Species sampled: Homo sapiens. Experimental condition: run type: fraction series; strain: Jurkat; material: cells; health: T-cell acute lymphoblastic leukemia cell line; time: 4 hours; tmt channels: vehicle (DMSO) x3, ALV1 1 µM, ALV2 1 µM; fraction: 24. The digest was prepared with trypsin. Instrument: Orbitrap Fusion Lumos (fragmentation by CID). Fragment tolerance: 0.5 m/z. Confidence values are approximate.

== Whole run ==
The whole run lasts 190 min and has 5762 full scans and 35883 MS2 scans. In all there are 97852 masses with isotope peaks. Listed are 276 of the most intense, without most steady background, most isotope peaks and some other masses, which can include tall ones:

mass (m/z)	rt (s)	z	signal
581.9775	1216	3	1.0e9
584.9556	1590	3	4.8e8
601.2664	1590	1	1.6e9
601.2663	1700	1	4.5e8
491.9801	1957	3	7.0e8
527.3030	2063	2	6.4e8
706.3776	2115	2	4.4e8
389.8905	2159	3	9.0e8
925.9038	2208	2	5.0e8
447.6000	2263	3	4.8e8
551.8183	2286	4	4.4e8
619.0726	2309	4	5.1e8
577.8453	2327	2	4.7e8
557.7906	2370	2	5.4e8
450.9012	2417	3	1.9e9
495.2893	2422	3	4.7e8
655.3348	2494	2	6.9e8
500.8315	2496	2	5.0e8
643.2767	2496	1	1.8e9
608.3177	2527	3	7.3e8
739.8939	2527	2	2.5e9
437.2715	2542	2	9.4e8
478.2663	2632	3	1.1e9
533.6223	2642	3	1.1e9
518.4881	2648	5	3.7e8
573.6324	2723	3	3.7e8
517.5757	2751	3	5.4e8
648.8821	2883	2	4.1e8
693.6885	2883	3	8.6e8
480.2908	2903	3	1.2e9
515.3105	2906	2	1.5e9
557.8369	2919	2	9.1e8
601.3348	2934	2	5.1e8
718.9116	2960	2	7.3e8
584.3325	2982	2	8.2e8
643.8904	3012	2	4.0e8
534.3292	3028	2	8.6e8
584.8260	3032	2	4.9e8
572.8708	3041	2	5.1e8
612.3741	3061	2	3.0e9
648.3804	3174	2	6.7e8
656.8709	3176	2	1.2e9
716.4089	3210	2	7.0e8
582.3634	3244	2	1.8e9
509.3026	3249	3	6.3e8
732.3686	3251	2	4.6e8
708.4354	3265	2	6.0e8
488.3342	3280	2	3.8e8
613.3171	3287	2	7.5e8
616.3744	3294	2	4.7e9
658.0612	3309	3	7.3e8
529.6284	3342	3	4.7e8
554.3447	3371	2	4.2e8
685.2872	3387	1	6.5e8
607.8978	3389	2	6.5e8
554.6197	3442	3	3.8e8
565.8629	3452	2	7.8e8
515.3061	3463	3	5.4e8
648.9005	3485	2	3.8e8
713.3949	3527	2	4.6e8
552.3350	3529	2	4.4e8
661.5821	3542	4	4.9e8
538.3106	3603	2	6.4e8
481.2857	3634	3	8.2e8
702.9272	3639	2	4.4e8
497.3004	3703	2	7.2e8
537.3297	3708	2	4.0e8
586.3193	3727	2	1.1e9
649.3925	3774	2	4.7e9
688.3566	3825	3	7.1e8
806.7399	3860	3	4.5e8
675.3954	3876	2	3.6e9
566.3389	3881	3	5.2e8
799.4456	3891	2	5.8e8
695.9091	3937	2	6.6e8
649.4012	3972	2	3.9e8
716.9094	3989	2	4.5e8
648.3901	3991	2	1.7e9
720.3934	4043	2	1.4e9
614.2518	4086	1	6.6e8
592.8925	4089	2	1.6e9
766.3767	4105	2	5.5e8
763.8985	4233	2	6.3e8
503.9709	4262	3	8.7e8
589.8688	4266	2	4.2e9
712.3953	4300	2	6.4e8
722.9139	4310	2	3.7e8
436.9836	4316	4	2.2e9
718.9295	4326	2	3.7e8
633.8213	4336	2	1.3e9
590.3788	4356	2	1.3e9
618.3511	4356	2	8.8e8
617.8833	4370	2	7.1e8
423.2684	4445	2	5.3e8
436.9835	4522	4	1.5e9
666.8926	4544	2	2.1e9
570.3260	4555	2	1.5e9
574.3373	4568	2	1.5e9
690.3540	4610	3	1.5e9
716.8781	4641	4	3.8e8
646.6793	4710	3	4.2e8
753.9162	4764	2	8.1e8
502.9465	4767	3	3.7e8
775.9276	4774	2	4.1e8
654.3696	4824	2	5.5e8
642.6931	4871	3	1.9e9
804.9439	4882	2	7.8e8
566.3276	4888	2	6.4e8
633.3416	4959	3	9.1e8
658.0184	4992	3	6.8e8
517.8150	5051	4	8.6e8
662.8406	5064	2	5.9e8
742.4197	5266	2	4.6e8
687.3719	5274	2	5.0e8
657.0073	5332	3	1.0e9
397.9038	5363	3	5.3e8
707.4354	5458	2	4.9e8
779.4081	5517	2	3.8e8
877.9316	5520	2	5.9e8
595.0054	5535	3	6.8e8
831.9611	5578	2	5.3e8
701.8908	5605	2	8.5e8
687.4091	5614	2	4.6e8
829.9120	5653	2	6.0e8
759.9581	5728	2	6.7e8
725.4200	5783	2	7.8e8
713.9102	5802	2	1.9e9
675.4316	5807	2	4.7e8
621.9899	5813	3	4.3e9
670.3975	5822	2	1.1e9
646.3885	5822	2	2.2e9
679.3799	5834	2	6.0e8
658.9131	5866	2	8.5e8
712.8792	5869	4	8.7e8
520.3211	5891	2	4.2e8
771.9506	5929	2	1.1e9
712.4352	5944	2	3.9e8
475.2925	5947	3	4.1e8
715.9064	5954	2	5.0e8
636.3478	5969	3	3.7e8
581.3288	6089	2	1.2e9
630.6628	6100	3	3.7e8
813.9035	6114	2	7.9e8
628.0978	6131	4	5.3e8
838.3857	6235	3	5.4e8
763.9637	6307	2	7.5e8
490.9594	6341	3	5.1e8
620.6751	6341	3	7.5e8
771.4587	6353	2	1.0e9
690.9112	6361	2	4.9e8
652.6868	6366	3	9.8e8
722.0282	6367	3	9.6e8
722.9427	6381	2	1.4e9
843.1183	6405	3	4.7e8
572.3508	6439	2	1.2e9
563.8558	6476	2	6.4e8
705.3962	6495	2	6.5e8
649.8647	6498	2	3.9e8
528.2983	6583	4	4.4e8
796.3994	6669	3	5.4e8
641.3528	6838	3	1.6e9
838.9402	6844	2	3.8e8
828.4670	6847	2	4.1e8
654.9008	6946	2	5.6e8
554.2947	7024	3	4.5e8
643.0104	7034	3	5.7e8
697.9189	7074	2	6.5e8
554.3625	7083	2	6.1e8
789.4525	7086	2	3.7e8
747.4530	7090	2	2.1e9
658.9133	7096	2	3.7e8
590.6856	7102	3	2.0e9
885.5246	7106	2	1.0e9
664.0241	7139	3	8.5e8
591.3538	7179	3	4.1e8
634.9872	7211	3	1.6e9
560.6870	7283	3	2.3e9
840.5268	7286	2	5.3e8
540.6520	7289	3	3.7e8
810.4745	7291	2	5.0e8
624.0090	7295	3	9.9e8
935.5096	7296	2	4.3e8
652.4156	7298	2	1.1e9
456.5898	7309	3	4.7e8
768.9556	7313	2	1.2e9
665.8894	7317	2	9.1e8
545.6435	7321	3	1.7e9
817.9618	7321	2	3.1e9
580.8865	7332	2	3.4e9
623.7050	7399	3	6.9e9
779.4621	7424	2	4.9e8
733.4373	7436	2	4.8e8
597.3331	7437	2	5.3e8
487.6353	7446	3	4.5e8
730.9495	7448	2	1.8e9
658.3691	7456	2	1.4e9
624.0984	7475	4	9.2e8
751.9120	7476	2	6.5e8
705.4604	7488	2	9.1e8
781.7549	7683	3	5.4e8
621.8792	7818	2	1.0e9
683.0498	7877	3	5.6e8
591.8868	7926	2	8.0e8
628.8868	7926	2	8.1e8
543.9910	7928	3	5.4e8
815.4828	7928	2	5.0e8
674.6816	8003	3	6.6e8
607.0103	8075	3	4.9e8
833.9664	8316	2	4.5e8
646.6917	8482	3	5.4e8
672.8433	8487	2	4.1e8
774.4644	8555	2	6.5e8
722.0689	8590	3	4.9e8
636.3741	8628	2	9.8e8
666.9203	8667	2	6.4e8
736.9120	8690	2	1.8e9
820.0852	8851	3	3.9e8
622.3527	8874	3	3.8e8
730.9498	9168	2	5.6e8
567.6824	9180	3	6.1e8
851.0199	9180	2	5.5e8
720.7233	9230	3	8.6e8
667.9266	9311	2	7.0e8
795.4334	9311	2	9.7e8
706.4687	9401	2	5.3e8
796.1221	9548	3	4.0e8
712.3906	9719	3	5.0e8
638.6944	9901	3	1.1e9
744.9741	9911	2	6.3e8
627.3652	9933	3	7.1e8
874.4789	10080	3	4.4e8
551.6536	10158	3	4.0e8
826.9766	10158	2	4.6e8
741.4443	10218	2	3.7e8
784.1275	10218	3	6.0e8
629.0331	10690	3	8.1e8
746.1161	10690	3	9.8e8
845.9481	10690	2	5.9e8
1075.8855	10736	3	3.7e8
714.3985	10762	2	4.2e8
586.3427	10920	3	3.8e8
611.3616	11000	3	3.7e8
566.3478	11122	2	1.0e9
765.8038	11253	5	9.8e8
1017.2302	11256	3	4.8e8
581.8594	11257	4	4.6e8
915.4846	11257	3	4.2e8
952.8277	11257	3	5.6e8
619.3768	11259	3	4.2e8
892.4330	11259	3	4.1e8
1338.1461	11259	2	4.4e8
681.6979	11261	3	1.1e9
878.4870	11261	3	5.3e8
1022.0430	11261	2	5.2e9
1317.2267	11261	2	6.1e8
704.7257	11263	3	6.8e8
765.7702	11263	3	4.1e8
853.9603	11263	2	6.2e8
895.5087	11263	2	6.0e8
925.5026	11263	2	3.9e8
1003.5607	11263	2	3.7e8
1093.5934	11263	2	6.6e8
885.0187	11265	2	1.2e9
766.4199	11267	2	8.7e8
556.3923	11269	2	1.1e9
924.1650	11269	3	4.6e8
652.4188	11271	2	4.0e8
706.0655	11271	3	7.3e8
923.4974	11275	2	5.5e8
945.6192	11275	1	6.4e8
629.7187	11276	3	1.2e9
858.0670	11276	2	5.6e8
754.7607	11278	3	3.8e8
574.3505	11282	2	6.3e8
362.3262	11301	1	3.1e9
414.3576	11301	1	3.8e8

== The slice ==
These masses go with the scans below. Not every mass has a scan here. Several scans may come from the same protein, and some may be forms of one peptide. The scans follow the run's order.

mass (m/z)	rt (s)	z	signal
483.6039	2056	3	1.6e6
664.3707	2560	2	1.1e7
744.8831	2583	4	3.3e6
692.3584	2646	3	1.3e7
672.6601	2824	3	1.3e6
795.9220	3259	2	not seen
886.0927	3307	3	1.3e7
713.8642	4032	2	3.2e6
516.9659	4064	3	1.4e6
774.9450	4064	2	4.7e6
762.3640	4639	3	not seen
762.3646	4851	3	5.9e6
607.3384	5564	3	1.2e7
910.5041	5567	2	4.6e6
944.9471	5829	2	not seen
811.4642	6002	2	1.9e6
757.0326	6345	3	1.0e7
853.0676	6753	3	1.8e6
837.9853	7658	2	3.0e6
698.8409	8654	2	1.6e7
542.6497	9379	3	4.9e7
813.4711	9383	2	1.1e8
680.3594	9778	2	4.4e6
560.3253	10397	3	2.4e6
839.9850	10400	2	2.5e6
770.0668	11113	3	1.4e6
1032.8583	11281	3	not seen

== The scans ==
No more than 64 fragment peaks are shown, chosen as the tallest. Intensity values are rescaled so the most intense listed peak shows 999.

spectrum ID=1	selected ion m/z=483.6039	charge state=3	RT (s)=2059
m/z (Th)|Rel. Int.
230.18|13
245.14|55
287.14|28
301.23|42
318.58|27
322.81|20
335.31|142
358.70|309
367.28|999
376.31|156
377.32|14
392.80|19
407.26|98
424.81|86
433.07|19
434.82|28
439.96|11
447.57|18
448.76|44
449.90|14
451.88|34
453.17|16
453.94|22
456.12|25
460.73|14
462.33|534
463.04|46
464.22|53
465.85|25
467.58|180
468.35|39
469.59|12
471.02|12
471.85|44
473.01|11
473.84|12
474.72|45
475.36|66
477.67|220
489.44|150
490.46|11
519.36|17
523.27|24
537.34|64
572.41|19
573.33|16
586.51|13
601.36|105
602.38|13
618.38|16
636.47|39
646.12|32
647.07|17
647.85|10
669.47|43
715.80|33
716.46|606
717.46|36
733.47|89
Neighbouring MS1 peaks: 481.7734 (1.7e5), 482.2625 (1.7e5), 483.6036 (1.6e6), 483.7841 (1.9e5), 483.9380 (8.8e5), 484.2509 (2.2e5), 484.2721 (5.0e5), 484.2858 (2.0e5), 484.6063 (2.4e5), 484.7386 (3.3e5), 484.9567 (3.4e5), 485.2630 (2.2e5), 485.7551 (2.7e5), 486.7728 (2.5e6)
Peak identities: 301.23 b(1) | 358.70 b(4)^2 | 367.28 y(4)^2 | 376.31 y(1) | 377.32 y(1)+i | 407.26 b(5)^2 | 424.81 y(5)^2 | 464.22 b(2) | 477.67 precursor-18^3 | 489.44 y(2) | 490.46 y(2)+i | 537.34 b(7)^2 | 601.36 b(3) | 602.38 b(3)+i | 636.47 y(3) | 716.46 b(4) | 717.46 b(4)+i | 733.47 y(4)
Proposed sequence: (tmt)-AYHDPM(ox)LK(tmt) (99%)
Source protein: Neuroepithelial cell-transforming gene 1 protein (NET1, Q7Z628) (or a close relative)

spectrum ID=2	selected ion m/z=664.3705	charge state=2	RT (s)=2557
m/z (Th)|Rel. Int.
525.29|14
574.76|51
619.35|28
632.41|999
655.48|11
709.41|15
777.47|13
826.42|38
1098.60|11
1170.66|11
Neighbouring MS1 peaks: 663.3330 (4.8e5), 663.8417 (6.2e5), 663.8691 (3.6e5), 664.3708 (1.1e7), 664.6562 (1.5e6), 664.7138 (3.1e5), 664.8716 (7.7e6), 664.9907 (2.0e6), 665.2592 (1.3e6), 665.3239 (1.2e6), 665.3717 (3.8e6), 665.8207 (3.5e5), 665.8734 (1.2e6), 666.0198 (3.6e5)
Peak identities: 619.35 b(3)
Proposed sequence: (tmt)-M(ox)LESVM(ox)K(tmt) (60%)
Source protein: 3-hydroxy-3-methylglutaryl-CoA lyase, cytoplasmic (HMGCLL1, Q8TB92), if the peptide is right

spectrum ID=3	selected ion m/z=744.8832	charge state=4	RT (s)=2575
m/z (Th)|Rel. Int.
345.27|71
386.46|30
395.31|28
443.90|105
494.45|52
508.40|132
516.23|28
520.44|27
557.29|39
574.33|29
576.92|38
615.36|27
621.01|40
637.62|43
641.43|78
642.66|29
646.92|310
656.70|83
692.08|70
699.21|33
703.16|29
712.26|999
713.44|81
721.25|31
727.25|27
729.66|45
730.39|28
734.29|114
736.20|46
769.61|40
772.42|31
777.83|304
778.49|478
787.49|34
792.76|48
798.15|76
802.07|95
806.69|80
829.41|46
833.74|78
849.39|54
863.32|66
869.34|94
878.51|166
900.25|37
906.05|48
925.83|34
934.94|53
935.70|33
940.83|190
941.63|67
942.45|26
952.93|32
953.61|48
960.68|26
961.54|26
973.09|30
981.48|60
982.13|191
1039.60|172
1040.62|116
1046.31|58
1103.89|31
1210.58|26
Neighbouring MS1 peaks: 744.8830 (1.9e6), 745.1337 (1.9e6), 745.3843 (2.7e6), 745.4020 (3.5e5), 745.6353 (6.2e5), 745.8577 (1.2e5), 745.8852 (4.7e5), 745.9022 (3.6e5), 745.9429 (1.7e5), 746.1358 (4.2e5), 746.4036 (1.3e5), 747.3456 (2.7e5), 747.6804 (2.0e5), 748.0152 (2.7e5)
Peak identities: 345.27 b(1) | 443.90 b(7)^2 | 508.40 b(8)^2 | 516.23 b(4) | 557.29 y(5)-17 | 574.33 y(5) | 615.36 b(5) | 646.92 b(19)^3 | 656.70 b(12)^2 | 712.26 y(14)^2 | 772.42 y(7) | 777.83 b(15)^2 | 802.07 b(24)^3 | 806.69 b(16)^2 | 829.41 y(8) | 869.34 y(18)^2 or b(7)-17 | 878.51 y(28)^3 | 981.48 y(21)^2 | 1039.60 y(10) | 1040.62 y(10)+i
Proposed sequence: (tmt)-DGGGVRDEGPAAAGDGLGRPLGPTPSQSR (99%)
Source protein: Solute carrier family 12 member 2 (SLC12A2, P55011)

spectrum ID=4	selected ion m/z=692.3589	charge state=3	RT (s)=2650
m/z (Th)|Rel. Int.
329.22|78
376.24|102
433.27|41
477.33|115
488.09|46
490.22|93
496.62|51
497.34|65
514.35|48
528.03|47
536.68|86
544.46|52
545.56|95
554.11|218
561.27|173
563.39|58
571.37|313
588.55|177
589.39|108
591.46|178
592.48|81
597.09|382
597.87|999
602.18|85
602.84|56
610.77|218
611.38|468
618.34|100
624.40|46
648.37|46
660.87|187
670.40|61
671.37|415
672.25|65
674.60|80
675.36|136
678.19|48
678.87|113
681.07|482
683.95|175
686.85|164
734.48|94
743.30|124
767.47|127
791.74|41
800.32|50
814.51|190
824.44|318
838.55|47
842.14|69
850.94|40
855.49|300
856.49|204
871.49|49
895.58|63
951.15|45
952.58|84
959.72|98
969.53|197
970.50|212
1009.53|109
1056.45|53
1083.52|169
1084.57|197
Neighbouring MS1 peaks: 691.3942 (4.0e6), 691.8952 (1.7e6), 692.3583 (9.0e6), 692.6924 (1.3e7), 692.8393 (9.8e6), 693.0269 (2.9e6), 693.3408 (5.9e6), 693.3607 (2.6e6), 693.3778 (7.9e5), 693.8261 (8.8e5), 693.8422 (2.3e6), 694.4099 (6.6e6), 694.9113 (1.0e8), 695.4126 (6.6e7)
Peak identities: 376.24 y(1) | 477.33 y(2) | 554.11 y(7)^2 | 563.39 b(3) | 591.46 y(3) | 592.48 y(3)+i | 610.77 b(8)^2 | 611.38 y(8)^2 | 675.36 y(4)-17 | 743.30 b(10)^2 | 838.55 y(5)-17 | 855.49 y(5) | 856.49 y(5)+i | 969.53 b(6) | 1083.52 b(7)
Proposed sequence: (tmt)-YAVQYDNHYTNTK(tmt) (99%)
Source protein: tRNA-dihydrouridine(20) synthase [NAD(P)+]-like (DUS2, Q9NX74)

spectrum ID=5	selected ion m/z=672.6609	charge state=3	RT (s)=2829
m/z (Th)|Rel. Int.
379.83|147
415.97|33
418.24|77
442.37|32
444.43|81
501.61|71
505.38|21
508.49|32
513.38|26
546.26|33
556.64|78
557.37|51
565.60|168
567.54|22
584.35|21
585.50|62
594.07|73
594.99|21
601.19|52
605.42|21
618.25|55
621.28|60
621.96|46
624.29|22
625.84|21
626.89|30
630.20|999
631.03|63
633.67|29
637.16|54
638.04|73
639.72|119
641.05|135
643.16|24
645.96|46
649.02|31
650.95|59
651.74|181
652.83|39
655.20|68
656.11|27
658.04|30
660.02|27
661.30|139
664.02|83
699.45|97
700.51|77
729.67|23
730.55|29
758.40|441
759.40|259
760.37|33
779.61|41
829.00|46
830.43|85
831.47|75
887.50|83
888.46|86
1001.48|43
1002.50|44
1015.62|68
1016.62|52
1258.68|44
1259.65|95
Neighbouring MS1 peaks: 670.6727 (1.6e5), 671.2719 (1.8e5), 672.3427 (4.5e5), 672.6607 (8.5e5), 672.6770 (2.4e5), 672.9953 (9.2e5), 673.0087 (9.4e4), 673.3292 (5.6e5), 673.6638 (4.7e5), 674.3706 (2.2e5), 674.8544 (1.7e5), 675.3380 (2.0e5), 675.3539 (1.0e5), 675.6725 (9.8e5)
Peak identities: 379.83 y(7)^2 | 418.24 y(4) | 442.37 b(2) | 444.43 y(8)^2 or b(7)^2 | 513.38 b(3) | 546.26 y(5) | 565.60 b(9)^2 or y(10)^2 | 630.20 b(10)^2 | 661.30 y(6) | 699.45 b(5) | 758.40 y(7) | 759.40 y(7)+i | 830.43 b(6) | 887.50 b(7) or y(8) | 1001.48 y(9) | 1015.62 b(8) | 1016.62 b(8)+i | 1258.68 b(10)
Proposed sequence: (tmt)-LVAGEMGQNEPDQGGQ(deam)R (60%); (tmt)-LVAGEMGQNEPDQ(deam)GGQR (30%)
Source protein: 3-hydroxyacyl-CoA dehydrogenase type-2 (HSD17B10, Q99714)

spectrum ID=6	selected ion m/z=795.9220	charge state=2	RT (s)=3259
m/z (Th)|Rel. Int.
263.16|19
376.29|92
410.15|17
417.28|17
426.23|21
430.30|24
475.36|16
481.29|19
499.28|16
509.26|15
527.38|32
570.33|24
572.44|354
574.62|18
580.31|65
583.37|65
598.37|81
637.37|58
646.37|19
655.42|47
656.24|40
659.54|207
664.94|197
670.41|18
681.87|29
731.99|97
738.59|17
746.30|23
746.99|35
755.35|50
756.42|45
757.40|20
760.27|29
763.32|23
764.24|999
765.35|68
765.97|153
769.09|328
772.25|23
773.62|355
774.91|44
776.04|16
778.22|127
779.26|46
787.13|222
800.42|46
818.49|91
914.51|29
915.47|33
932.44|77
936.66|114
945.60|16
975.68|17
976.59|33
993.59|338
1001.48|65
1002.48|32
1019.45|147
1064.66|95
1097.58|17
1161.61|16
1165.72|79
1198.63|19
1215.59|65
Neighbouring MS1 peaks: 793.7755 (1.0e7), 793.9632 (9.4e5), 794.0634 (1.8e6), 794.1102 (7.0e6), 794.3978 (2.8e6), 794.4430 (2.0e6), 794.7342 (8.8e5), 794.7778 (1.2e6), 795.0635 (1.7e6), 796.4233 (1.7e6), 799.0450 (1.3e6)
Peak identities: 263.16 b(2) | 376.29 y(1) | 426.23 b(3) | 475.36 y(2) | 509.26 b(4)-18 | 527.38 b(4) | 570.33 a(5) | 572.44 y(3) | 580.31 b(5)-18 | 583.37 y(9)^2 | 598.37 b(5) | 637.37 b(6)-18 | 655.42 b(6) | 659.54 y(4) | 664.94 y(10)^2 | 773.62 y(5) | 787.13 precursor-18^2 | 800.42 b(7)-18 | 818.49 b(7) | 914.51 b(8)-18 | 915.47 b(8)-17 | 932.44 b(8) | 936.66 y(6) | 976.59 y(7)-17 | 993.59 y(7) | 1001.48 b(9)-18 | 1019.45 b(9) | 1064.66 y(8) | 1165.72 y(9) | 1198.63 b(11)-17 | 1215.59 b(11)
Proposed sequence: VYYTAGYNSPVK(tmt) (99%)
Source protein: Heme-binding protein 2 (HEBP2, Q9Y5Z4)

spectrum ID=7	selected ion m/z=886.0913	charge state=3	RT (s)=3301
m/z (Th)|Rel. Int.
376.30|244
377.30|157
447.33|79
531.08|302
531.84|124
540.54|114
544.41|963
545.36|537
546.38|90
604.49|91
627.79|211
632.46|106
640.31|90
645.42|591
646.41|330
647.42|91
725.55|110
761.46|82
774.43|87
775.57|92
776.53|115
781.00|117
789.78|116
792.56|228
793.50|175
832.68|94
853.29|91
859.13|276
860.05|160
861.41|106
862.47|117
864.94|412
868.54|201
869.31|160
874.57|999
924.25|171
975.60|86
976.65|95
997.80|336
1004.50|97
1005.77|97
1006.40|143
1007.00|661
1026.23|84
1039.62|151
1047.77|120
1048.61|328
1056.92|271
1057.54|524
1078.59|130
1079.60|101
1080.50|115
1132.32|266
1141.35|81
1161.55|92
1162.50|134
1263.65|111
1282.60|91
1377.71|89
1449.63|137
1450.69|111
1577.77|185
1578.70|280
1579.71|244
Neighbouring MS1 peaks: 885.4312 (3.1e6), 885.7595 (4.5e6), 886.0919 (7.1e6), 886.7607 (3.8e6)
Peak identities: none made
Proposed sequence: unidentified

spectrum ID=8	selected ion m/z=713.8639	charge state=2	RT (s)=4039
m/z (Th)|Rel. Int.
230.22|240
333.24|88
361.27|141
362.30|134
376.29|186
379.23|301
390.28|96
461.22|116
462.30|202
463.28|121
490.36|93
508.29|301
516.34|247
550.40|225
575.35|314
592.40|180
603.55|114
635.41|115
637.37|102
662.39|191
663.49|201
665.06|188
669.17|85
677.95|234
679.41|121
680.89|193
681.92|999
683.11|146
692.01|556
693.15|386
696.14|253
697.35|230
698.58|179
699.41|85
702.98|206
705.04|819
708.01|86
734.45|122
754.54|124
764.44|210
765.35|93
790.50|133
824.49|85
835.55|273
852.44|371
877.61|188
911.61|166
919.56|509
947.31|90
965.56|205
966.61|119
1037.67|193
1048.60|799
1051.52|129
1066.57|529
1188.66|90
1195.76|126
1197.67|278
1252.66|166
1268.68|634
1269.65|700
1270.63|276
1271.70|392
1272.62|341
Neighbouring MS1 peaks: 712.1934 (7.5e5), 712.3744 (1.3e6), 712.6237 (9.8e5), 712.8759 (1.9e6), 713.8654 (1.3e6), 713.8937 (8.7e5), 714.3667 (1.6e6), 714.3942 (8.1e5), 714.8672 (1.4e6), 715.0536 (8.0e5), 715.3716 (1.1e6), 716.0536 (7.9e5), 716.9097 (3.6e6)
Peak identities: 333.24 a(1) | 361.27 b(1) | 379.23 y(3) | 462.30 b(2) | 508.29 y(4) | 575.35 b(3) | 637.37 y(5) | 662.39 b(4) | 705.04 precursor-18^2 | 765.35 y(6) | 790.50 b(5) | 852.44 y(7) | 919.56 b(6) | 965.56 y(8) | 966.61 y(8)+i | 1048.60 b(7) | 1066.57 y(9) | 1195.76 b(8) | 1252.66 b(9)
Proposed sequence: (tmt)-MTISQQ(deam)EFGR (99%)
Source protein: 26S proteasome non-ATPase regulatory subunit 4 (PSMD4, P55036)

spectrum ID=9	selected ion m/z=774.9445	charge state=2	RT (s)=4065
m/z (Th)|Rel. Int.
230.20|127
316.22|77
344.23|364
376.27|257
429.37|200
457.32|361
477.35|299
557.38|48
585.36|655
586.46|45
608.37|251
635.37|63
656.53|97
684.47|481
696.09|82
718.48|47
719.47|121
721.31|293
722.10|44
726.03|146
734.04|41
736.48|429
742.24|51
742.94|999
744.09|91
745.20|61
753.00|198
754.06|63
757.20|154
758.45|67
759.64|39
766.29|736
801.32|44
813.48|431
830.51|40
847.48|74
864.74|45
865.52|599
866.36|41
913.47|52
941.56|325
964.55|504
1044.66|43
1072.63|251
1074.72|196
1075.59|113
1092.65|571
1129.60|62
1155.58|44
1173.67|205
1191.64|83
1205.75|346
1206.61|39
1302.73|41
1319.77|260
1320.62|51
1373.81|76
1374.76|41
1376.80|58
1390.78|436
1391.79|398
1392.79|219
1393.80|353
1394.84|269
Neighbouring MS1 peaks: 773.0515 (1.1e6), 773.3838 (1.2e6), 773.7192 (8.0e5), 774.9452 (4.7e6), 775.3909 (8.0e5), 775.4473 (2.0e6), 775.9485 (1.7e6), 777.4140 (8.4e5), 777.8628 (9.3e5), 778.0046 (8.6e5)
Peak identities: 316.22 a(1) | 344.23 b(1) | 376.27 y(1) | 429.37 a(2) | 457.32 b(2) | 477.35 y(2) | 557.38 a(3) | 585.36 b(3) | 586.46 b(3)+i | 608.37 y(3) | 656.53 a(4) | 684.47 b(4) | 718.48 y(4)-18 | 719.47 y(4)-17 | 736.48 y(4) | 766.29 precursor-18^2 | 813.48 b(5) | 847.48 y(5)-18 | 865.52 y(5) | 866.36 y(5)+i | 913.47 a(6) | 941.56 b(6) | 964.55 y(6) | 1044.66 a(7) | 1072.63 b(7) | 1092.65 y(7) | 1155.58 b(8)-18 | 1173.67 b(8) | 1205.75 y(8) | 1206.61 y(8)+i
Proposed sequence: (tmt)-NIQVEQMTK(tmt) (99%)
Source protein: F-BAR and double SH3 domains protein 2 (FCHSD2, O94868)

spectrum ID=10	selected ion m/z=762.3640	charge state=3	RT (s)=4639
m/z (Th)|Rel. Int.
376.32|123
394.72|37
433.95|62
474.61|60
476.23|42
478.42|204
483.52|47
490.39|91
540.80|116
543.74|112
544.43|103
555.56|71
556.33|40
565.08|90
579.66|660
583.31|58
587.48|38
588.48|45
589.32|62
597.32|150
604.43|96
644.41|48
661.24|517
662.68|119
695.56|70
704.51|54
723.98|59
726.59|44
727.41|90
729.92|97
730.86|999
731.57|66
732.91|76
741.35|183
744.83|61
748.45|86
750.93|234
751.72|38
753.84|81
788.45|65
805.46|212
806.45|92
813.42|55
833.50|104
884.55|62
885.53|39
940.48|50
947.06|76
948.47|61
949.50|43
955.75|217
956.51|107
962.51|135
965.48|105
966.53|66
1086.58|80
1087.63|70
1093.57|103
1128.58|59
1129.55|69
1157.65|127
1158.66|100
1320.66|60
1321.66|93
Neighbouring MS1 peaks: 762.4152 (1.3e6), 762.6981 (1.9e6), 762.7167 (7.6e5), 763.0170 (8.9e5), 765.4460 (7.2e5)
Peak identities: 376.32 y(1) | 478.42 b(7)^2 | 490.39 y(2) | 543.74 b(8)^2 | 565.08 y(8)^2 | 579.66 b(9)^2 | 604.43 y(3) | 644.41 y(4)-17 | 661.24 b(10)^2 or y(4) | 748.45 y(5) | 750.93 y(12)^2 | 788.45 y(6)-17 | 805.46 y(6) | 806.45 y(6)+i | 884.55 b(6) | 885.53 b(6)+i | 948.47 y(7)-17 | 949.50 y(7)-17+i | 955.75 b(16)^2 | 965.48 y(7) | 966.53 y(7)+i | 1086.58 b(8) | 1087.63 b(8)+i | 1128.58 y(8) | 1157.65 b(9) | 1158.66 b(9)+i | 1320.66 b(10)
Proposed sequence: (tmt)-SGM(ox)YTVAMAYC(cam)GSGNNK(tmt) (98%)
Source protein: 26S proteasome non-ATPase regulatory subunit 1 (PSMD1, Q99460)

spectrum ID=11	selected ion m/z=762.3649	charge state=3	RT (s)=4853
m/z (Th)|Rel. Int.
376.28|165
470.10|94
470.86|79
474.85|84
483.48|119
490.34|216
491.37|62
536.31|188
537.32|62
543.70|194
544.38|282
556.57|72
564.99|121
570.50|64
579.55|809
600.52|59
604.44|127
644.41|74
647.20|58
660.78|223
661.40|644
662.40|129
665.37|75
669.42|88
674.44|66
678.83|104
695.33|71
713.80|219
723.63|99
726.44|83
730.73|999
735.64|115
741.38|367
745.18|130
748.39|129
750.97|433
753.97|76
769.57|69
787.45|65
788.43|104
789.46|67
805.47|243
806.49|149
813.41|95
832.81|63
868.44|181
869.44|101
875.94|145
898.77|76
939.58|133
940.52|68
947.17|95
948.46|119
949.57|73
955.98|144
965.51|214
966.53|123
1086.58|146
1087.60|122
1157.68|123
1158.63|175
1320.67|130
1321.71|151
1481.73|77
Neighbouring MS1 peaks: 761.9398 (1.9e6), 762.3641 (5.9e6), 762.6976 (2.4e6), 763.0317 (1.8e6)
The same precursor as scan 10, but 4 min later. A modification may sit on another residue here, which would move the fragments between the two sites. The peaks in common include scan 10's b(10), y(1), y(2), y(3), y(5), y(6), y(7) and y(8)^2.
Peak identities: 376.28 y(1) | 483.48 y(7)^2 | 490.34 y(2) | 491.37 y(2)+i | 543.70 b(8)^2 | 564.99 y(8)^2 | 570.50 b(9)-18^2 | 579.55 b(9)^2 | 600.52 y(9)^2 | 604.44 y(3) | 644.41 y(4)-17 | 660.78 b(10)^2 | 661.40 y(4) | 662.40 y(4)+i | 748.39 y(5) | 787.45 y(6)-18 | 788.43 y(6)-17 | 789.46 y(6)-17+i | 805.47 y(6) | 806.49 y(6)+i | 868.44 b(6) | 869.44 b(6)+i | 939.58 b(7) | 940.52 b(7)+i | 948.46 y(7)-17 | 949.57 y(7)-17+i | 965.51 y(7) | 966.53 y(7)+i | 1086.58 b(8) | 1087.60 b(8)+i | 1157.68 b(9) | 1320.67 b(10)
Proposed sequence: (tmt)-SGMYTVAM(ox)AYC(cam)GSGNNK(tmt) (98%)
Source protein: 26S proteasome non-ATPase regulatory subunit 1 (PSMD1, Q99460)

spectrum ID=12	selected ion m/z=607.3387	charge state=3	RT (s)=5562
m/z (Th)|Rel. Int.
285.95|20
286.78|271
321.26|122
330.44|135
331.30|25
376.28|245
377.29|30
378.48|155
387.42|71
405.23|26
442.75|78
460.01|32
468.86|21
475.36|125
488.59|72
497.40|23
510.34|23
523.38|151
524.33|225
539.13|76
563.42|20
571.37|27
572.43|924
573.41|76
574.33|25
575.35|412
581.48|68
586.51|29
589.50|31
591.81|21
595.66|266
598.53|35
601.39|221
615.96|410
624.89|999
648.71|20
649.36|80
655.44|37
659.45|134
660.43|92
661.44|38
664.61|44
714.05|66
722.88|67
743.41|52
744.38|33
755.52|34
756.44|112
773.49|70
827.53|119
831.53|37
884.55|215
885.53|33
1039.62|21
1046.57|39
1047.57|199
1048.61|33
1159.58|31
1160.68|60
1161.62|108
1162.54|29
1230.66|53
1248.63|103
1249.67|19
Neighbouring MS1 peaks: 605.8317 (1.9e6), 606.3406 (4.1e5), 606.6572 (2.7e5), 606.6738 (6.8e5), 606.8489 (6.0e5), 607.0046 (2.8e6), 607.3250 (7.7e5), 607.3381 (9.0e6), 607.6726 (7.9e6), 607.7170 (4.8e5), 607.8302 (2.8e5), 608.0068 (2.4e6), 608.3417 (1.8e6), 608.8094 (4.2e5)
Relative to scan 6, the neutral mass is about 229.16 Da heavier. Recurring here: scan 6's y(1), y(2), y(3), y(4) and y(5). Moved by the same mass: that scan's b(3) to 655.44, b(4) to 756.44, b(5) to 827.53, b(6) to 884.55, b(7) to 1047.57.
Peak identities: 286.78 y(3)^2 | 330.44 y(4)^2 | 376.28 y(1) | 377.29 y(1)+i | 387.42 y(5)^2 | 442.75 b(6)^2 | 468.86 y(6)^2 | 475.36 y(2) | 497.40 y(7)^2 | 572.43 y(3) | 573.41 y(3)+i | 581.48 b(8)^2 | 601.39 precursor-18^3 | 615.96 b(9)-18^2 | 624.89 b(9)^2 | 655.44 b(3) | 659.45 y(4) | 722.88 b(11)^2 | 755.52 y(5)-18 | 756.44 b(4) | 773.49 y(5) | 827.53 b(5) | 884.55 b(6) | 885.53 b(6)+i | 1046.57 y(8)-18 | 1047.57 b(7) | 1048.61 b(7)+i | 1161.62 b(8) | 1162.54 b(8)+i | 1230.66 b(9)-18 | 1248.63 b(9) | 1249.67 b(9)+i
Proposed sequence: (tmt)-VYYTAGYNSPVK(tmt) (99%)
Source protein: Heme-binding protein 2 (HEBP2, Q9Y5Z4)

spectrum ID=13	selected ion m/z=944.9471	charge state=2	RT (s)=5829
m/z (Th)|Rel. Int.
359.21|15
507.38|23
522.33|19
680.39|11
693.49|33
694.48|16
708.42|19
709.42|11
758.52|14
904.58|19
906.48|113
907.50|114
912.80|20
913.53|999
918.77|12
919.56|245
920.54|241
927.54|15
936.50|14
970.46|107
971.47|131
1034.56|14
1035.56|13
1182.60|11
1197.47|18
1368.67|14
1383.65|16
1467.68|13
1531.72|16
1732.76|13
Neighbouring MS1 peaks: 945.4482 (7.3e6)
Peak identities: 507.38 y(2) | 522.33 b(2) | 680.39 a(3) | 693.49 y(4) | 694.48 y(4)+i | 708.42 b(3) | 709.42 b(3)+i | 919.56 y(6) | 970.46 b(5)
Proposed sequence: (tmt)-EYWM(ox)DPEGEMK(tmt) (99%)
Source protein: Activated RNA polymerase II transcriptional coactivator p15 (SUB1, P53999)

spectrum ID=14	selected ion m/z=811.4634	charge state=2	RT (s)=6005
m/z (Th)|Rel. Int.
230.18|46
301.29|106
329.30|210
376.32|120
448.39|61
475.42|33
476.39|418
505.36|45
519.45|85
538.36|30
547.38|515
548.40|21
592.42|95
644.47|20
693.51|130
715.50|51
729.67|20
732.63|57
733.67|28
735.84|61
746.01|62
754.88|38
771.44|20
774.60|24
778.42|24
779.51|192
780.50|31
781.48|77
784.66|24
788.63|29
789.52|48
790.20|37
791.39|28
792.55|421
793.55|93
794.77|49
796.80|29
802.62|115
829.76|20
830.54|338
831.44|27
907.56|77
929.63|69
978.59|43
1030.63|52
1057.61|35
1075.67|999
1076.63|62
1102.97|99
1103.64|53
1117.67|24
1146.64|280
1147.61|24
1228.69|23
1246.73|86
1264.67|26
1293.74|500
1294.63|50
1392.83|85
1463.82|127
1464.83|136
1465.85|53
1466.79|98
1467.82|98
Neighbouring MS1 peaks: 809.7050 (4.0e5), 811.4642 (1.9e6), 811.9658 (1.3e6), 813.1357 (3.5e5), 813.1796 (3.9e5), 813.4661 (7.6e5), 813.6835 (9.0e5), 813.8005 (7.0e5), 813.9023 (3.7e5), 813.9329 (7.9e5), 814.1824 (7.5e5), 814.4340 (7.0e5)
Peak identities: 301.29 a(1) | 329.30 b(1) | 376.32 y(1) | 448.39 a(2) | 476.39 b(2) | 505.36 y(2) | 519.45 a(3) | 538.36 y(8)^2 | 547.38 b(3) | 548.40 b(3)+i | 592.42 y(3) | 644.47 b(4) | 693.51 y(4) | 715.50 b(5) | 774.60 y(5)-18 | 792.55 y(5) | 793.55 y(5)+i | 802.62 precursor-18^2 | 830.54 b(6) | 831.44 b(6)+i | 907.56 y(6) | 929.63 b(7) | 978.59 y(7) | 1030.63 b(8) | 1057.61 y(8)-18 | 1075.67 y(8) | 1076.63 y(8)+i | 1117.67 b(9) | 1146.64 y(9) | 1147.61 y(9)+i | 1228.69 b(10)-18 | 1246.73 b(10) | 1293.74 y(10) | 1294.63 y(10)+i
Proposed sequence: (tmt)-VFAPADVTSEK(tmt) (99%)
Source protein: 3-hydroxyacyl-CoA dehydrogenase type-2 (HSD17B10, Q99714)

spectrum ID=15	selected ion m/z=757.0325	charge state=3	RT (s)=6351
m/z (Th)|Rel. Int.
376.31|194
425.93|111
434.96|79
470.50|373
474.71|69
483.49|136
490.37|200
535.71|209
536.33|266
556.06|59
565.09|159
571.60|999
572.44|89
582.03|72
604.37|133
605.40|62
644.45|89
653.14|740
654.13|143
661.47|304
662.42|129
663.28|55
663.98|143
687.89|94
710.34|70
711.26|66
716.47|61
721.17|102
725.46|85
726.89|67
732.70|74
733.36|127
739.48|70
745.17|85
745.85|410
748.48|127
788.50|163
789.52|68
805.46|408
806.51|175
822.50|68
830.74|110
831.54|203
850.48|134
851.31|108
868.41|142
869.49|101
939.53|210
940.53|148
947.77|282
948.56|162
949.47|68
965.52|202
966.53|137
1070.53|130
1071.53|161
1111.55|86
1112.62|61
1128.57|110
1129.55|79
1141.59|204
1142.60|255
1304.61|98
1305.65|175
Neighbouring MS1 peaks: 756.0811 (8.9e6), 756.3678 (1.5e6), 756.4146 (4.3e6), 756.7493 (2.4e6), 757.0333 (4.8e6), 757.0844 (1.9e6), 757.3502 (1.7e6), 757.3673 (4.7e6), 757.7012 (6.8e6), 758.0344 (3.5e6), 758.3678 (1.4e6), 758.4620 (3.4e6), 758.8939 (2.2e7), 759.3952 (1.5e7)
Compared with scan 10, the neutral mass is about 15.99 Da lighter. The peaks in common include scan 10's y(1), y(2), y(3), y(5), y(6), y(7), y(8) and y(8)^2. Shifted by that mass, divided by the ion's charge: scan 10's b(6) to 868.41, b(7)^2 to 470.50, b(8) to 1070.53, b(8)^2 to 535.71, b(9) to 1141.59.
Peak identities: 376.31 y(1) | 470.50 b(7)^2 | 483.49 y(7)^2 | 490.37 y(2) | 535.71 b(8)^2 | 565.09 y(8)^2 | 571.60 b(9)^2 | 604.37 y(3) | 605.40 y(3)+i | 653.14 b(10)^2 | 661.47 y(4) | 662.42 y(4)+i | 748.48 y(5) | 788.50 y(6)-17 | 789.52 y(6)-17+i | 805.46 y(6) | 806.51 y(6)+i | 850.48 b(6)-18 | 868.41 b(6) | 869.49 b(6)+i | 939.53 b(7) | 940.53 b(7)+i | 965.52 y(7) | 966.53 y(7)+i | 1070.53 b(8) | 1111.55 y(8)-17 | 1112.62 y(8)-17+i | 1128.57 y(8) | 1129.55 y(8)+i | 1141.59 b(9) | 1304.61 b(10)
Proposed sequence: (tmt)-SGMYTVAMAYC(cam)GSGNNK(tmt) (99%)
Source protein: 26S proteasome non-ATPase regulatory subunit 1 (PSMD1, Q99460)

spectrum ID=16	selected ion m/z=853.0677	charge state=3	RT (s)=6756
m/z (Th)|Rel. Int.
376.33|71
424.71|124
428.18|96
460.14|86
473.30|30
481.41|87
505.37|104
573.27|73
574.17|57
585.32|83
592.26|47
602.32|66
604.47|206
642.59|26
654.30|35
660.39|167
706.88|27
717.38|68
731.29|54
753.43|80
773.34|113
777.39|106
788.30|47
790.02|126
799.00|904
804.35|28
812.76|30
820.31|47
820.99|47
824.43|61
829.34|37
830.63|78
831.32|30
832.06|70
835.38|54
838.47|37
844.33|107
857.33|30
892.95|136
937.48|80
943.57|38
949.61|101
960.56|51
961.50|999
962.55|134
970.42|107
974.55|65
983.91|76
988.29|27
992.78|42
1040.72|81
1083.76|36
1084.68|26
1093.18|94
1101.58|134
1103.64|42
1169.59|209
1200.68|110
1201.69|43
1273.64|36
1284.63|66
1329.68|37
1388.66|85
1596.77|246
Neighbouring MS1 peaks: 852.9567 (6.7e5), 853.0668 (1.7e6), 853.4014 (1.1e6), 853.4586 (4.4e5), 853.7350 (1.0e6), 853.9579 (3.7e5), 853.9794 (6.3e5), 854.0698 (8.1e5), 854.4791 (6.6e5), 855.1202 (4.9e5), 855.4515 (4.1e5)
Peak identities: 424.71 b(6)^2 | 460.14 y(4) | 481.41 b(7)^2 | 573.27 y(5) | 585.32 y(11)^2 | 592.26 b(3) | 660.39 y(6) | 706.88 y(13)^2 | 773.34 y(7) | 777.39 b(5) | 790.02 y(15)-18^2 | 799.00 y(15)^2 | 831.32 b(6)-17 | 844.33 y(8) | 857.33 b(14)^2 | 892.95 b(15)^2 | 949.61 b(16)^2 | 961.50 b(7) | 962.55 b(7)+i | 974.55 y(19)-18^2 | 1040.72 b(18)-18^2 or y(20)^2 | 1093.18 b(19)^2 | 1169.59 y(11) | 1273.64 b(10) | 1284.63 y(12) | 1388.66 b(11) | 1596.77 y(15)
Proposed sequence: (tmt)-SC(cam)DGQALPSQDPEVALSLSC(cam)GH (99%)
Source protein: Ubiquitin carboxyl-terminal hydrolase 34 (USP34, Q70CQ2)

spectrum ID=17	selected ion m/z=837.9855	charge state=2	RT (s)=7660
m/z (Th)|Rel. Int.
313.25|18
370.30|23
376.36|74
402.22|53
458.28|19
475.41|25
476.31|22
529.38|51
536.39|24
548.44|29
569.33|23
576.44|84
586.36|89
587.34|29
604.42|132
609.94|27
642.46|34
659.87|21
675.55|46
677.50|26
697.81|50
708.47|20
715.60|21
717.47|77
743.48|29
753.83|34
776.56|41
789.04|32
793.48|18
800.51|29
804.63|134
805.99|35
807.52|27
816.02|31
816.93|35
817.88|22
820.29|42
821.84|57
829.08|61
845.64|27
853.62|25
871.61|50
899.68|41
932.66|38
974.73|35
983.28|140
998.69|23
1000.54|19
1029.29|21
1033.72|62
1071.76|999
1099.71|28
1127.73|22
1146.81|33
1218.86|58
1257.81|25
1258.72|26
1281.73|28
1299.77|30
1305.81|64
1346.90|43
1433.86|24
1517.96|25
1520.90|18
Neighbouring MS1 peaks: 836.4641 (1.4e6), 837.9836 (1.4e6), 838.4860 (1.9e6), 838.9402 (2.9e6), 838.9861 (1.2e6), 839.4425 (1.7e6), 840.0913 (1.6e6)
Peak identities: 370.30 b(3) | 376.36 y(1) | 475.41 y(2) | 536.39 y(8)^2 | 576.44 y(3) | 586.36 b(5)-18 | 604.42 b(5) | 609.94 y(9)^2 | 675.55 y(4) | 717.47 y(11)^2 | 804.63 y(5) | 829.08 precursor-18^2 | 853.62 b(8)-18 | 871.61 b(8) | 899.68 y(6)-18 | 974.73 y(7) | 1000.54 b(9) | 1071.76 y(8) | 1099.71 b(10) | 1218.86 y(9) | 1281.73 b(12)-18 | 1299.77 b(12) | 1305.81 y(10) | 1433.86 y(11)
Proposed sequence: LQQSFPGIEVTVK(tmt) (99%)
Source protein: Ribonuclease H2 subunit A (RNASEH2A, O75792)

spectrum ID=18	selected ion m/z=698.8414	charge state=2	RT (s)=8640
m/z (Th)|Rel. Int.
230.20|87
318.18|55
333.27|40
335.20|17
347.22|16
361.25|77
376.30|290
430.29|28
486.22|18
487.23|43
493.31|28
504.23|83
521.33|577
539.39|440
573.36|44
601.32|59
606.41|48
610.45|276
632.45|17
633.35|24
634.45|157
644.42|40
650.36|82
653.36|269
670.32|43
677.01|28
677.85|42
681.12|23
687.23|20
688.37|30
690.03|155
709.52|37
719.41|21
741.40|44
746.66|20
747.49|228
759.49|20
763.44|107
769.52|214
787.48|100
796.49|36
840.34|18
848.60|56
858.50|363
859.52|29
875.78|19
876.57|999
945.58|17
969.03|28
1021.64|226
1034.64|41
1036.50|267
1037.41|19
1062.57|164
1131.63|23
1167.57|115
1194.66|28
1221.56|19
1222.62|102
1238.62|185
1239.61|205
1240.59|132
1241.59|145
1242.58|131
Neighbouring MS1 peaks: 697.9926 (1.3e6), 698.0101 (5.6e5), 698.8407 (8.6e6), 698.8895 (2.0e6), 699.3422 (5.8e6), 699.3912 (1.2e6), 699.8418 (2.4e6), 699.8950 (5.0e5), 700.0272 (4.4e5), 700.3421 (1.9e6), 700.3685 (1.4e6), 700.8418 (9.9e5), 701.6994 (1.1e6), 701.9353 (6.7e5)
Peak identities: 318.18 y(2)-17 | 333.27 a(1) | 335.20 y(2) | 361.25 b(1) | 493.31 a(2) | 504.23 y(3)-17 or b(2)-17 | 521.33 y(3) or b(2) | 606.41 a(3) | 633.35 y(4)-17 | 634.45 b(3) | 650.36 y(4) | 690.03 precursor-18^2 | 719.41 a(4) | 747.49 b(4) | 763.44 y(5) | 848.60 a(5) | 858.50 b(5)-18 | 876.57 y(6) | 1034.64 a(6) | 1036.50 y(7) | 1037.41 y(7)+i | 1062.57 b(6) | 1194.66 a(7) | 1222.62 b(7)
Proposed sequence: (tmt)-MC(cam)LLEWC(cam)R (99%)
Source protein: tRNA-dihydrouridine(20) synthase [NAD(P)+]-like (DUS2, Q9NX74)

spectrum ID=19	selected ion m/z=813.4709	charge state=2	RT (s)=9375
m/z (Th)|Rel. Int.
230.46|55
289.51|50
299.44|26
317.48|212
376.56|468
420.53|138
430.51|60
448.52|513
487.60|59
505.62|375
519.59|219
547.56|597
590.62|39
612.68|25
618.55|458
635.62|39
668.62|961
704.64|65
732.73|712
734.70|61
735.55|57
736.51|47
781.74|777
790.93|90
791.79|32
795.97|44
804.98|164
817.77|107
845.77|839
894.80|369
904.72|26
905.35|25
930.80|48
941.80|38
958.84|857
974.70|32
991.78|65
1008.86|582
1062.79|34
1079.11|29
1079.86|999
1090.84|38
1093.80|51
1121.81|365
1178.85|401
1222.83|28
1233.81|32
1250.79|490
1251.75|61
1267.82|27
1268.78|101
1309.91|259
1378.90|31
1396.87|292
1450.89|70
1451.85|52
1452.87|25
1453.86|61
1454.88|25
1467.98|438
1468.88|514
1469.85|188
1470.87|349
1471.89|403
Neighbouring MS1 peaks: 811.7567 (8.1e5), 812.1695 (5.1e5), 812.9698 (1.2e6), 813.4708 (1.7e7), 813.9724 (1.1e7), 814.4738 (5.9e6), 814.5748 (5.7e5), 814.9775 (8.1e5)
Peak identities: 289.51 a(1) | 317.48 b(1) | 376.56 y(1) | 420.53 a(2) | 430.51 b(2)-18 | 448.52 b(2) | 487.60 y(2)-18 | 505.62 y(2) | 519.59 a(3) | 547.56 b(3) | 590.62 a(4) | 618.55 b(4) | 668.62 y(3) | 704.64 a(5) | 732.73 b(5) | 781.74 y(4) | 817.77 a(6) | 845.77 b(6) | 894.80 y(5) | 930.80 a(7) | 941.80 b(7)-17 | 958.84 b(7) | 991.78 y(6)-17 | 1008.86 y(6) | 1062.79 y(7)-17 | 1079.86 y(7) | 1093.80 a(8) | 1121.81 b(8) | 1178.85 y(8) | 1222.83 a(9) | 1233.81 b(9)-17 | 1250.79 b(9) | 1251.75 b(9)+i | 1309.91 y(9)
Proposed sequence: (tmt)-SMVANLLYEK(tmt) (99%)
Source protein: Proteasome subunit beta type-3 (PSMB3, P49720)

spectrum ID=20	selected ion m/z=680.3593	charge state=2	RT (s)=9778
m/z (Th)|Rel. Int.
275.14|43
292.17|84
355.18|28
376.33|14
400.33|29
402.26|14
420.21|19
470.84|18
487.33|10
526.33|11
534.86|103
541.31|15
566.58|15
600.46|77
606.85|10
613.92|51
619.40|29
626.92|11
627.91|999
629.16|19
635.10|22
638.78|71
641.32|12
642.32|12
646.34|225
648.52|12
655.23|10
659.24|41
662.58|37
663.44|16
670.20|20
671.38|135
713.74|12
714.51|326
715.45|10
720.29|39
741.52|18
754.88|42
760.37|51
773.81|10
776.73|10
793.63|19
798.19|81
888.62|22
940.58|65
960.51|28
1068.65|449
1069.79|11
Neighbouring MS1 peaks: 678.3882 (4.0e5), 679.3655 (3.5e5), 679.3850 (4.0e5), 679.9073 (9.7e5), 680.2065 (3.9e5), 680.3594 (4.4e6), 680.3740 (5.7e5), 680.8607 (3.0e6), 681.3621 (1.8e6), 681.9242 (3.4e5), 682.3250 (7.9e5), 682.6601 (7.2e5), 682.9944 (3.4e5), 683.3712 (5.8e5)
Peak identities: 275.14 y(2)-17 | 292.17 y(2) | 400.33 b(2) | 600.46 b(4) | 646.34 y(5) | 671.38 precursor-18^2 | 714.51 b(5) | 715.45 b(5)+i | 760.37 y(6) | 940.58 b(7) | 960.51 y(8) | 1068.65 b(8) | 1069.79 b(8)+i
Proposed sequence: (tmt)-GISLNPEQWS (99%)
Source protein: Activated RNA polymerase II transcriptional coactivator p15 (SUB1, P53999)

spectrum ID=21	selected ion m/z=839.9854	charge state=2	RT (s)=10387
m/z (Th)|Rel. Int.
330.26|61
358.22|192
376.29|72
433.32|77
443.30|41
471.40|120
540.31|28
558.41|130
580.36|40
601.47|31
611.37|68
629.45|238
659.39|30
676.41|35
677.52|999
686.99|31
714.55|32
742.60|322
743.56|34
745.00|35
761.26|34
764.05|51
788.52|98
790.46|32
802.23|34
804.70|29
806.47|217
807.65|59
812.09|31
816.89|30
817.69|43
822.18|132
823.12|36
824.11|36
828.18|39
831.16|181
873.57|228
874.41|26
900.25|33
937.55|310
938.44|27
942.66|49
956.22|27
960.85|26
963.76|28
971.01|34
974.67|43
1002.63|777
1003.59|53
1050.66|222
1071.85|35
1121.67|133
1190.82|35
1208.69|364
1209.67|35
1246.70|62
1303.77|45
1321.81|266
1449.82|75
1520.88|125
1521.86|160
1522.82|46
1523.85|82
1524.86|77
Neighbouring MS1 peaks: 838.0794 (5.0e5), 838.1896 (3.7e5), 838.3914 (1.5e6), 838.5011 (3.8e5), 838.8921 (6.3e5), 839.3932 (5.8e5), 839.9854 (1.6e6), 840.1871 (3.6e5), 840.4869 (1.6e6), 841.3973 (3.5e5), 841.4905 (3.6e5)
Peak identities: 330.26 a(1) | 358.22 b(1) | 376.29 y(1) | 433.32 y(2) | 443.30 a(2) | 471.40 b(2) | 540.31 b(3)-18 | 558.41 b(3) | 580.36 y(3) | 601.47 a(4) | 611.37 b(4)-18 | 629.45 b(4) | 659.39 y(4)-18 | 677.52 y(4) | 714.55 a(5) | 742.60 b(5) | 743.56 b(5)+i | 788.52 y(5)-18 | 806.47 y(5) | 807.65 y(5)+i | 831.16 precursor-18^2 | 873.57 b(6) | 874.41 b(6)+i | 937.55 y(6) | 938.44 y(6)+i | 974.67 a(7) | 1002.63 b(7) | 1003.59 b(7)+i | 1050.66 y(7) | 1121.67 y(8) | 1190.82 y(9)-18 | 1208.69 y(9) | 1209.67 y(9)+i | 1246.70 b(9) | 1321.81 y(10)
Proposed sequence: (tmt)-QISALMEPFGK(tmt) (99%)
Source protein: FAST kinase domain-containing protein 3, mitochondrial (FASTKD3, Q14CZ7)

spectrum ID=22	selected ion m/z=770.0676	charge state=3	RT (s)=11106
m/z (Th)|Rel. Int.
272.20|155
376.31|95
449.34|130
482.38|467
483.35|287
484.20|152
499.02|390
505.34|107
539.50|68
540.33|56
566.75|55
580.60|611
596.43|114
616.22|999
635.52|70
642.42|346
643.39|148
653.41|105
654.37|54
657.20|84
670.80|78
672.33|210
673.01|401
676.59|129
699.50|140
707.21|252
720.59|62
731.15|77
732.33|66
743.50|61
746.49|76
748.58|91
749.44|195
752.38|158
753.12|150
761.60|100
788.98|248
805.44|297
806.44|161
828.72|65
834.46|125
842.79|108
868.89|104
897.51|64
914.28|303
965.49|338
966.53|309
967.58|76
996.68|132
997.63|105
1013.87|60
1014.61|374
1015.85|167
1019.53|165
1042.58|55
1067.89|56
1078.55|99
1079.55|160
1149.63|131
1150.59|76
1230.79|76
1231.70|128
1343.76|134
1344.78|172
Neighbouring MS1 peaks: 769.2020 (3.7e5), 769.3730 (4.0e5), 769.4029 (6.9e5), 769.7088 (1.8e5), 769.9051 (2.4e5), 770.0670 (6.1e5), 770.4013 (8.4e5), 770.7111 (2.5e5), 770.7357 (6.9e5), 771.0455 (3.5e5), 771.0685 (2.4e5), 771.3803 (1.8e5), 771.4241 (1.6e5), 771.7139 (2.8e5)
Peak identities: 272.20 y(2) | 449.34 b(7)^2 | 482.38 y(4) | 499.02 b(8)^2 | 580.60 b(9)^2 | 596.43 b(4) | 616.22 b(10)^2 | 635.52 b(5)-18 | 642.42 y(5) | 643.39 y(5)+i | 653.41 b(5) | 654.37 b(5)+i | 657.20 y(10)^2 | 672.33 b(11)^2 | 743.50 b(12)-18^2 | 752.38 b(12)^2 | 805.44 y(6) | 806.44 y(6)+i | 828.72 y(13)^2 | 897.51 b(7) | 914.28 b(14)^2 | 965.49 y(7) | 996.68 b(8) | 997.63 b(8)+i | 1078.55 y(8) | 1149.63 y(9) | 1150.59 y(9)+i | 1230.79 b(10) | 1343.76 b(11)
Proposed sequence: (tmt)-GPVLGPM(ox)VYAIC(cam)YC(cam)PLPR (99%)
Source protein: Ribonuclease H2 subunit A (RNASEH2A, O75792)

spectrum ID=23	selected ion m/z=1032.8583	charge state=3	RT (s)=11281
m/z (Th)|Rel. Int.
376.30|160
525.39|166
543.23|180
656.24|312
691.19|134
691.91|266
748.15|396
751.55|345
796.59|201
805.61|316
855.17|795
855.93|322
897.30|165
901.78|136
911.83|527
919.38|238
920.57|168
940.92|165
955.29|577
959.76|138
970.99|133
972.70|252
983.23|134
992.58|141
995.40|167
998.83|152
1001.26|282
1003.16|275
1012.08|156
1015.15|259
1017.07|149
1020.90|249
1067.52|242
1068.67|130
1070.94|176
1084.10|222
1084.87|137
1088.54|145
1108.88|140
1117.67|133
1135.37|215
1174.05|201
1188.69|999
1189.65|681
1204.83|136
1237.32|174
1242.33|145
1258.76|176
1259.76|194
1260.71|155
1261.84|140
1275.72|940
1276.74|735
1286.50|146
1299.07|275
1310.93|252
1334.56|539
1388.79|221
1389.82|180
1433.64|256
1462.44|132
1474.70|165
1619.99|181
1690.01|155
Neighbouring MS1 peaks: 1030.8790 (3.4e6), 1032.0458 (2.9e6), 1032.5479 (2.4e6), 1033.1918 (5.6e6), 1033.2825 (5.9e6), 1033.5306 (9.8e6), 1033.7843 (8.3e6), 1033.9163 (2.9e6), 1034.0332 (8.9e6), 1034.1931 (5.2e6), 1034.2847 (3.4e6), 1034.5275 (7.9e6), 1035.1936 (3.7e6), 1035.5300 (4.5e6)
Peak identities: 376.30 y(7)^2 | 748.15 b(11)^2 | 751.55 y(7) | 805.61 b(12)^2 | 855.17 b(13)^2 | 911.83 b(14)^2 | 955.29 b(15)^2 | 1067.52 b(7) | 1068.67 b(7)+i | 1188.69 y(11) | 1189.65 y(11)+i | 1258.76 b(21)-18^2 or y(12)-17 | 1275.72 y(12) | 1276.74 y(12)+i | 1388.79 y(13) | 1389.82 y(13)+i
Proposed sequence: (tmt)-MEDTDFVGWALDVLSPNLISTSMLGR (60%)
Source protein: Ribonuclease H2 subunit A (RNASEH2A, O75792), if the peptide is right

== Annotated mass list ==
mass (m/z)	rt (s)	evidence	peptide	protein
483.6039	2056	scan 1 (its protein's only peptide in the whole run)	(tmt)-AYHDPM(ox)LK(tmt)	NET1 (or a close relative) (rests on one peptide)
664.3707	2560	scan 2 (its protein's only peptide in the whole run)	(tmt)-M(ox)LESVM(ox)K(tmt) (uncertain)	HMGCLL1, if the peptide is right (rests on one peptide)
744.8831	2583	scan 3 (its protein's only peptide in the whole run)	(tmt)-DGGGVRDEGPAAAGDGLGRPLGPTPSQSR	SLC12A2 (rests on one peptide)
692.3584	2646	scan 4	(tmt)-YAVQYDNHYTNTK(tmt)	DUS2
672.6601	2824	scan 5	(tmt)-LVAGEMGQNEPDQGGQ(deam)R (site uncertain)	HSD17B10
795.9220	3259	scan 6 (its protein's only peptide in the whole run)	VYYTAGYNSPVK(tmt)	HEBP2 (rests on one peptide)
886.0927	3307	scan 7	no label	-
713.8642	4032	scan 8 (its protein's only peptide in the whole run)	(tmt)-MTISQQ(deam)EFGR	PSMD4 (rests on one peptide)
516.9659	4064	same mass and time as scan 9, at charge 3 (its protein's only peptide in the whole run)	(tmt)-NIQVEQMTK(tmt)	FCHSD2 (rests on one peptide)
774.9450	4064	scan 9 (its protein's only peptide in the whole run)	(tmt)-NIQVEQMTK(tmt)	FCHSD2 (rests on one peptide)
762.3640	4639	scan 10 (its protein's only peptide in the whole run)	(tmt)-SGM(ox)YTVAMAYC(cam)GSGNNK(tmt)	PSMD1 (rests on one peptide)
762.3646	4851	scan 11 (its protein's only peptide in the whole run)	(tmt)-SGMYTVAM(ox)AYC(cam)GSGNNK(tmt)	PSMD1 (rests on one peptide)
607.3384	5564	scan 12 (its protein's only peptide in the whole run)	(tmt)-VYYTAGYNSPVK(tmt)	HEBP2 (rests on one peptide)
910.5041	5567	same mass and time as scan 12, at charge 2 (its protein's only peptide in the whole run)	(tmt)-VYYTAGYNSPVK(tmt)	HEBP2 (rests on one peptide)
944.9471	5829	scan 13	(tmt)-EYWM(ox)DPEGEMK(tmt)	SUB1
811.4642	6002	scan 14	(tmt)-VFAPADVTSEK(tmt)	HSD17B10
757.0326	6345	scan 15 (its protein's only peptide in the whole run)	(tmt)-SGMYTVAMAYC(cam)GSGNNK(tmt)	PSMD1 (rests on one peptide)
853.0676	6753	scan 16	(tmt)-SC(cam)DGQALPSQDPEVALSLSC(cam)GH	USP34
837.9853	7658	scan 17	LQQSFPGIEVTVK(tmt)	RNASEH2A
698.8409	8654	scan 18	(tmt)-MC(cam)LLEWC(cam)R	DUS2
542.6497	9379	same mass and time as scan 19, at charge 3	(tmt)-SMVANLLYEK(tmt)	PSMB3
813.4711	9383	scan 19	(tmt)-SMVANLLYEK(tmt)	PSMB3
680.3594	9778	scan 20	(tmt)-GISLNPEQWS	SUB1
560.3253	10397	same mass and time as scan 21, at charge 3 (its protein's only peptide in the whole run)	(tmt)-QISALMEPFGK(tmt)	FASTKD3 (rests on one peptide)
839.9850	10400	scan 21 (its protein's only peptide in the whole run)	(tmt)-QISALMEPFGK(tmt)	FASTKD3 (rests on one peptide)
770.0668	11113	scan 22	(tmt)-GPVLGPM(ox)VYAIC(cam)YC(cam)PLPR	RNASEH2A
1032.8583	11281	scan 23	(tmt)-MEDTDFVGWALDVLSPNLISTSMLGR (uncertain)	RNASEH2A, if the peptide is right

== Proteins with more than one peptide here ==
- Scans 4 and 18: 2 peptides of tRNA-dihydrouridine(20) synthase [NAD(P)+]-like (DUS2, Q9NX74). These scans cover residues 270-282 and 372-379 of its 493 residues.
- Scans 5 and 14: 2 peptides of 3-hydroxyacyl-CoA dehydrogenase type-2 (HSD17B10, Q99714). These scans cover residues 59-69 and 131-147 of its 261 residues.
- Scans 13 and 20: 2 peptides of Activated RNA polymerase II transcriptional coactivator p15 (SUB1, P53999). These scans cover residues 87-97 and 102-111 of its 127 residues.
- Scans 17 and 22: 2 peptides of Ribonuclease H2 subunit A (RNASEH2A, O75792). These scans cover residues 39-56 and 153-165 of its 299 residues. Scan 23 may belong here too.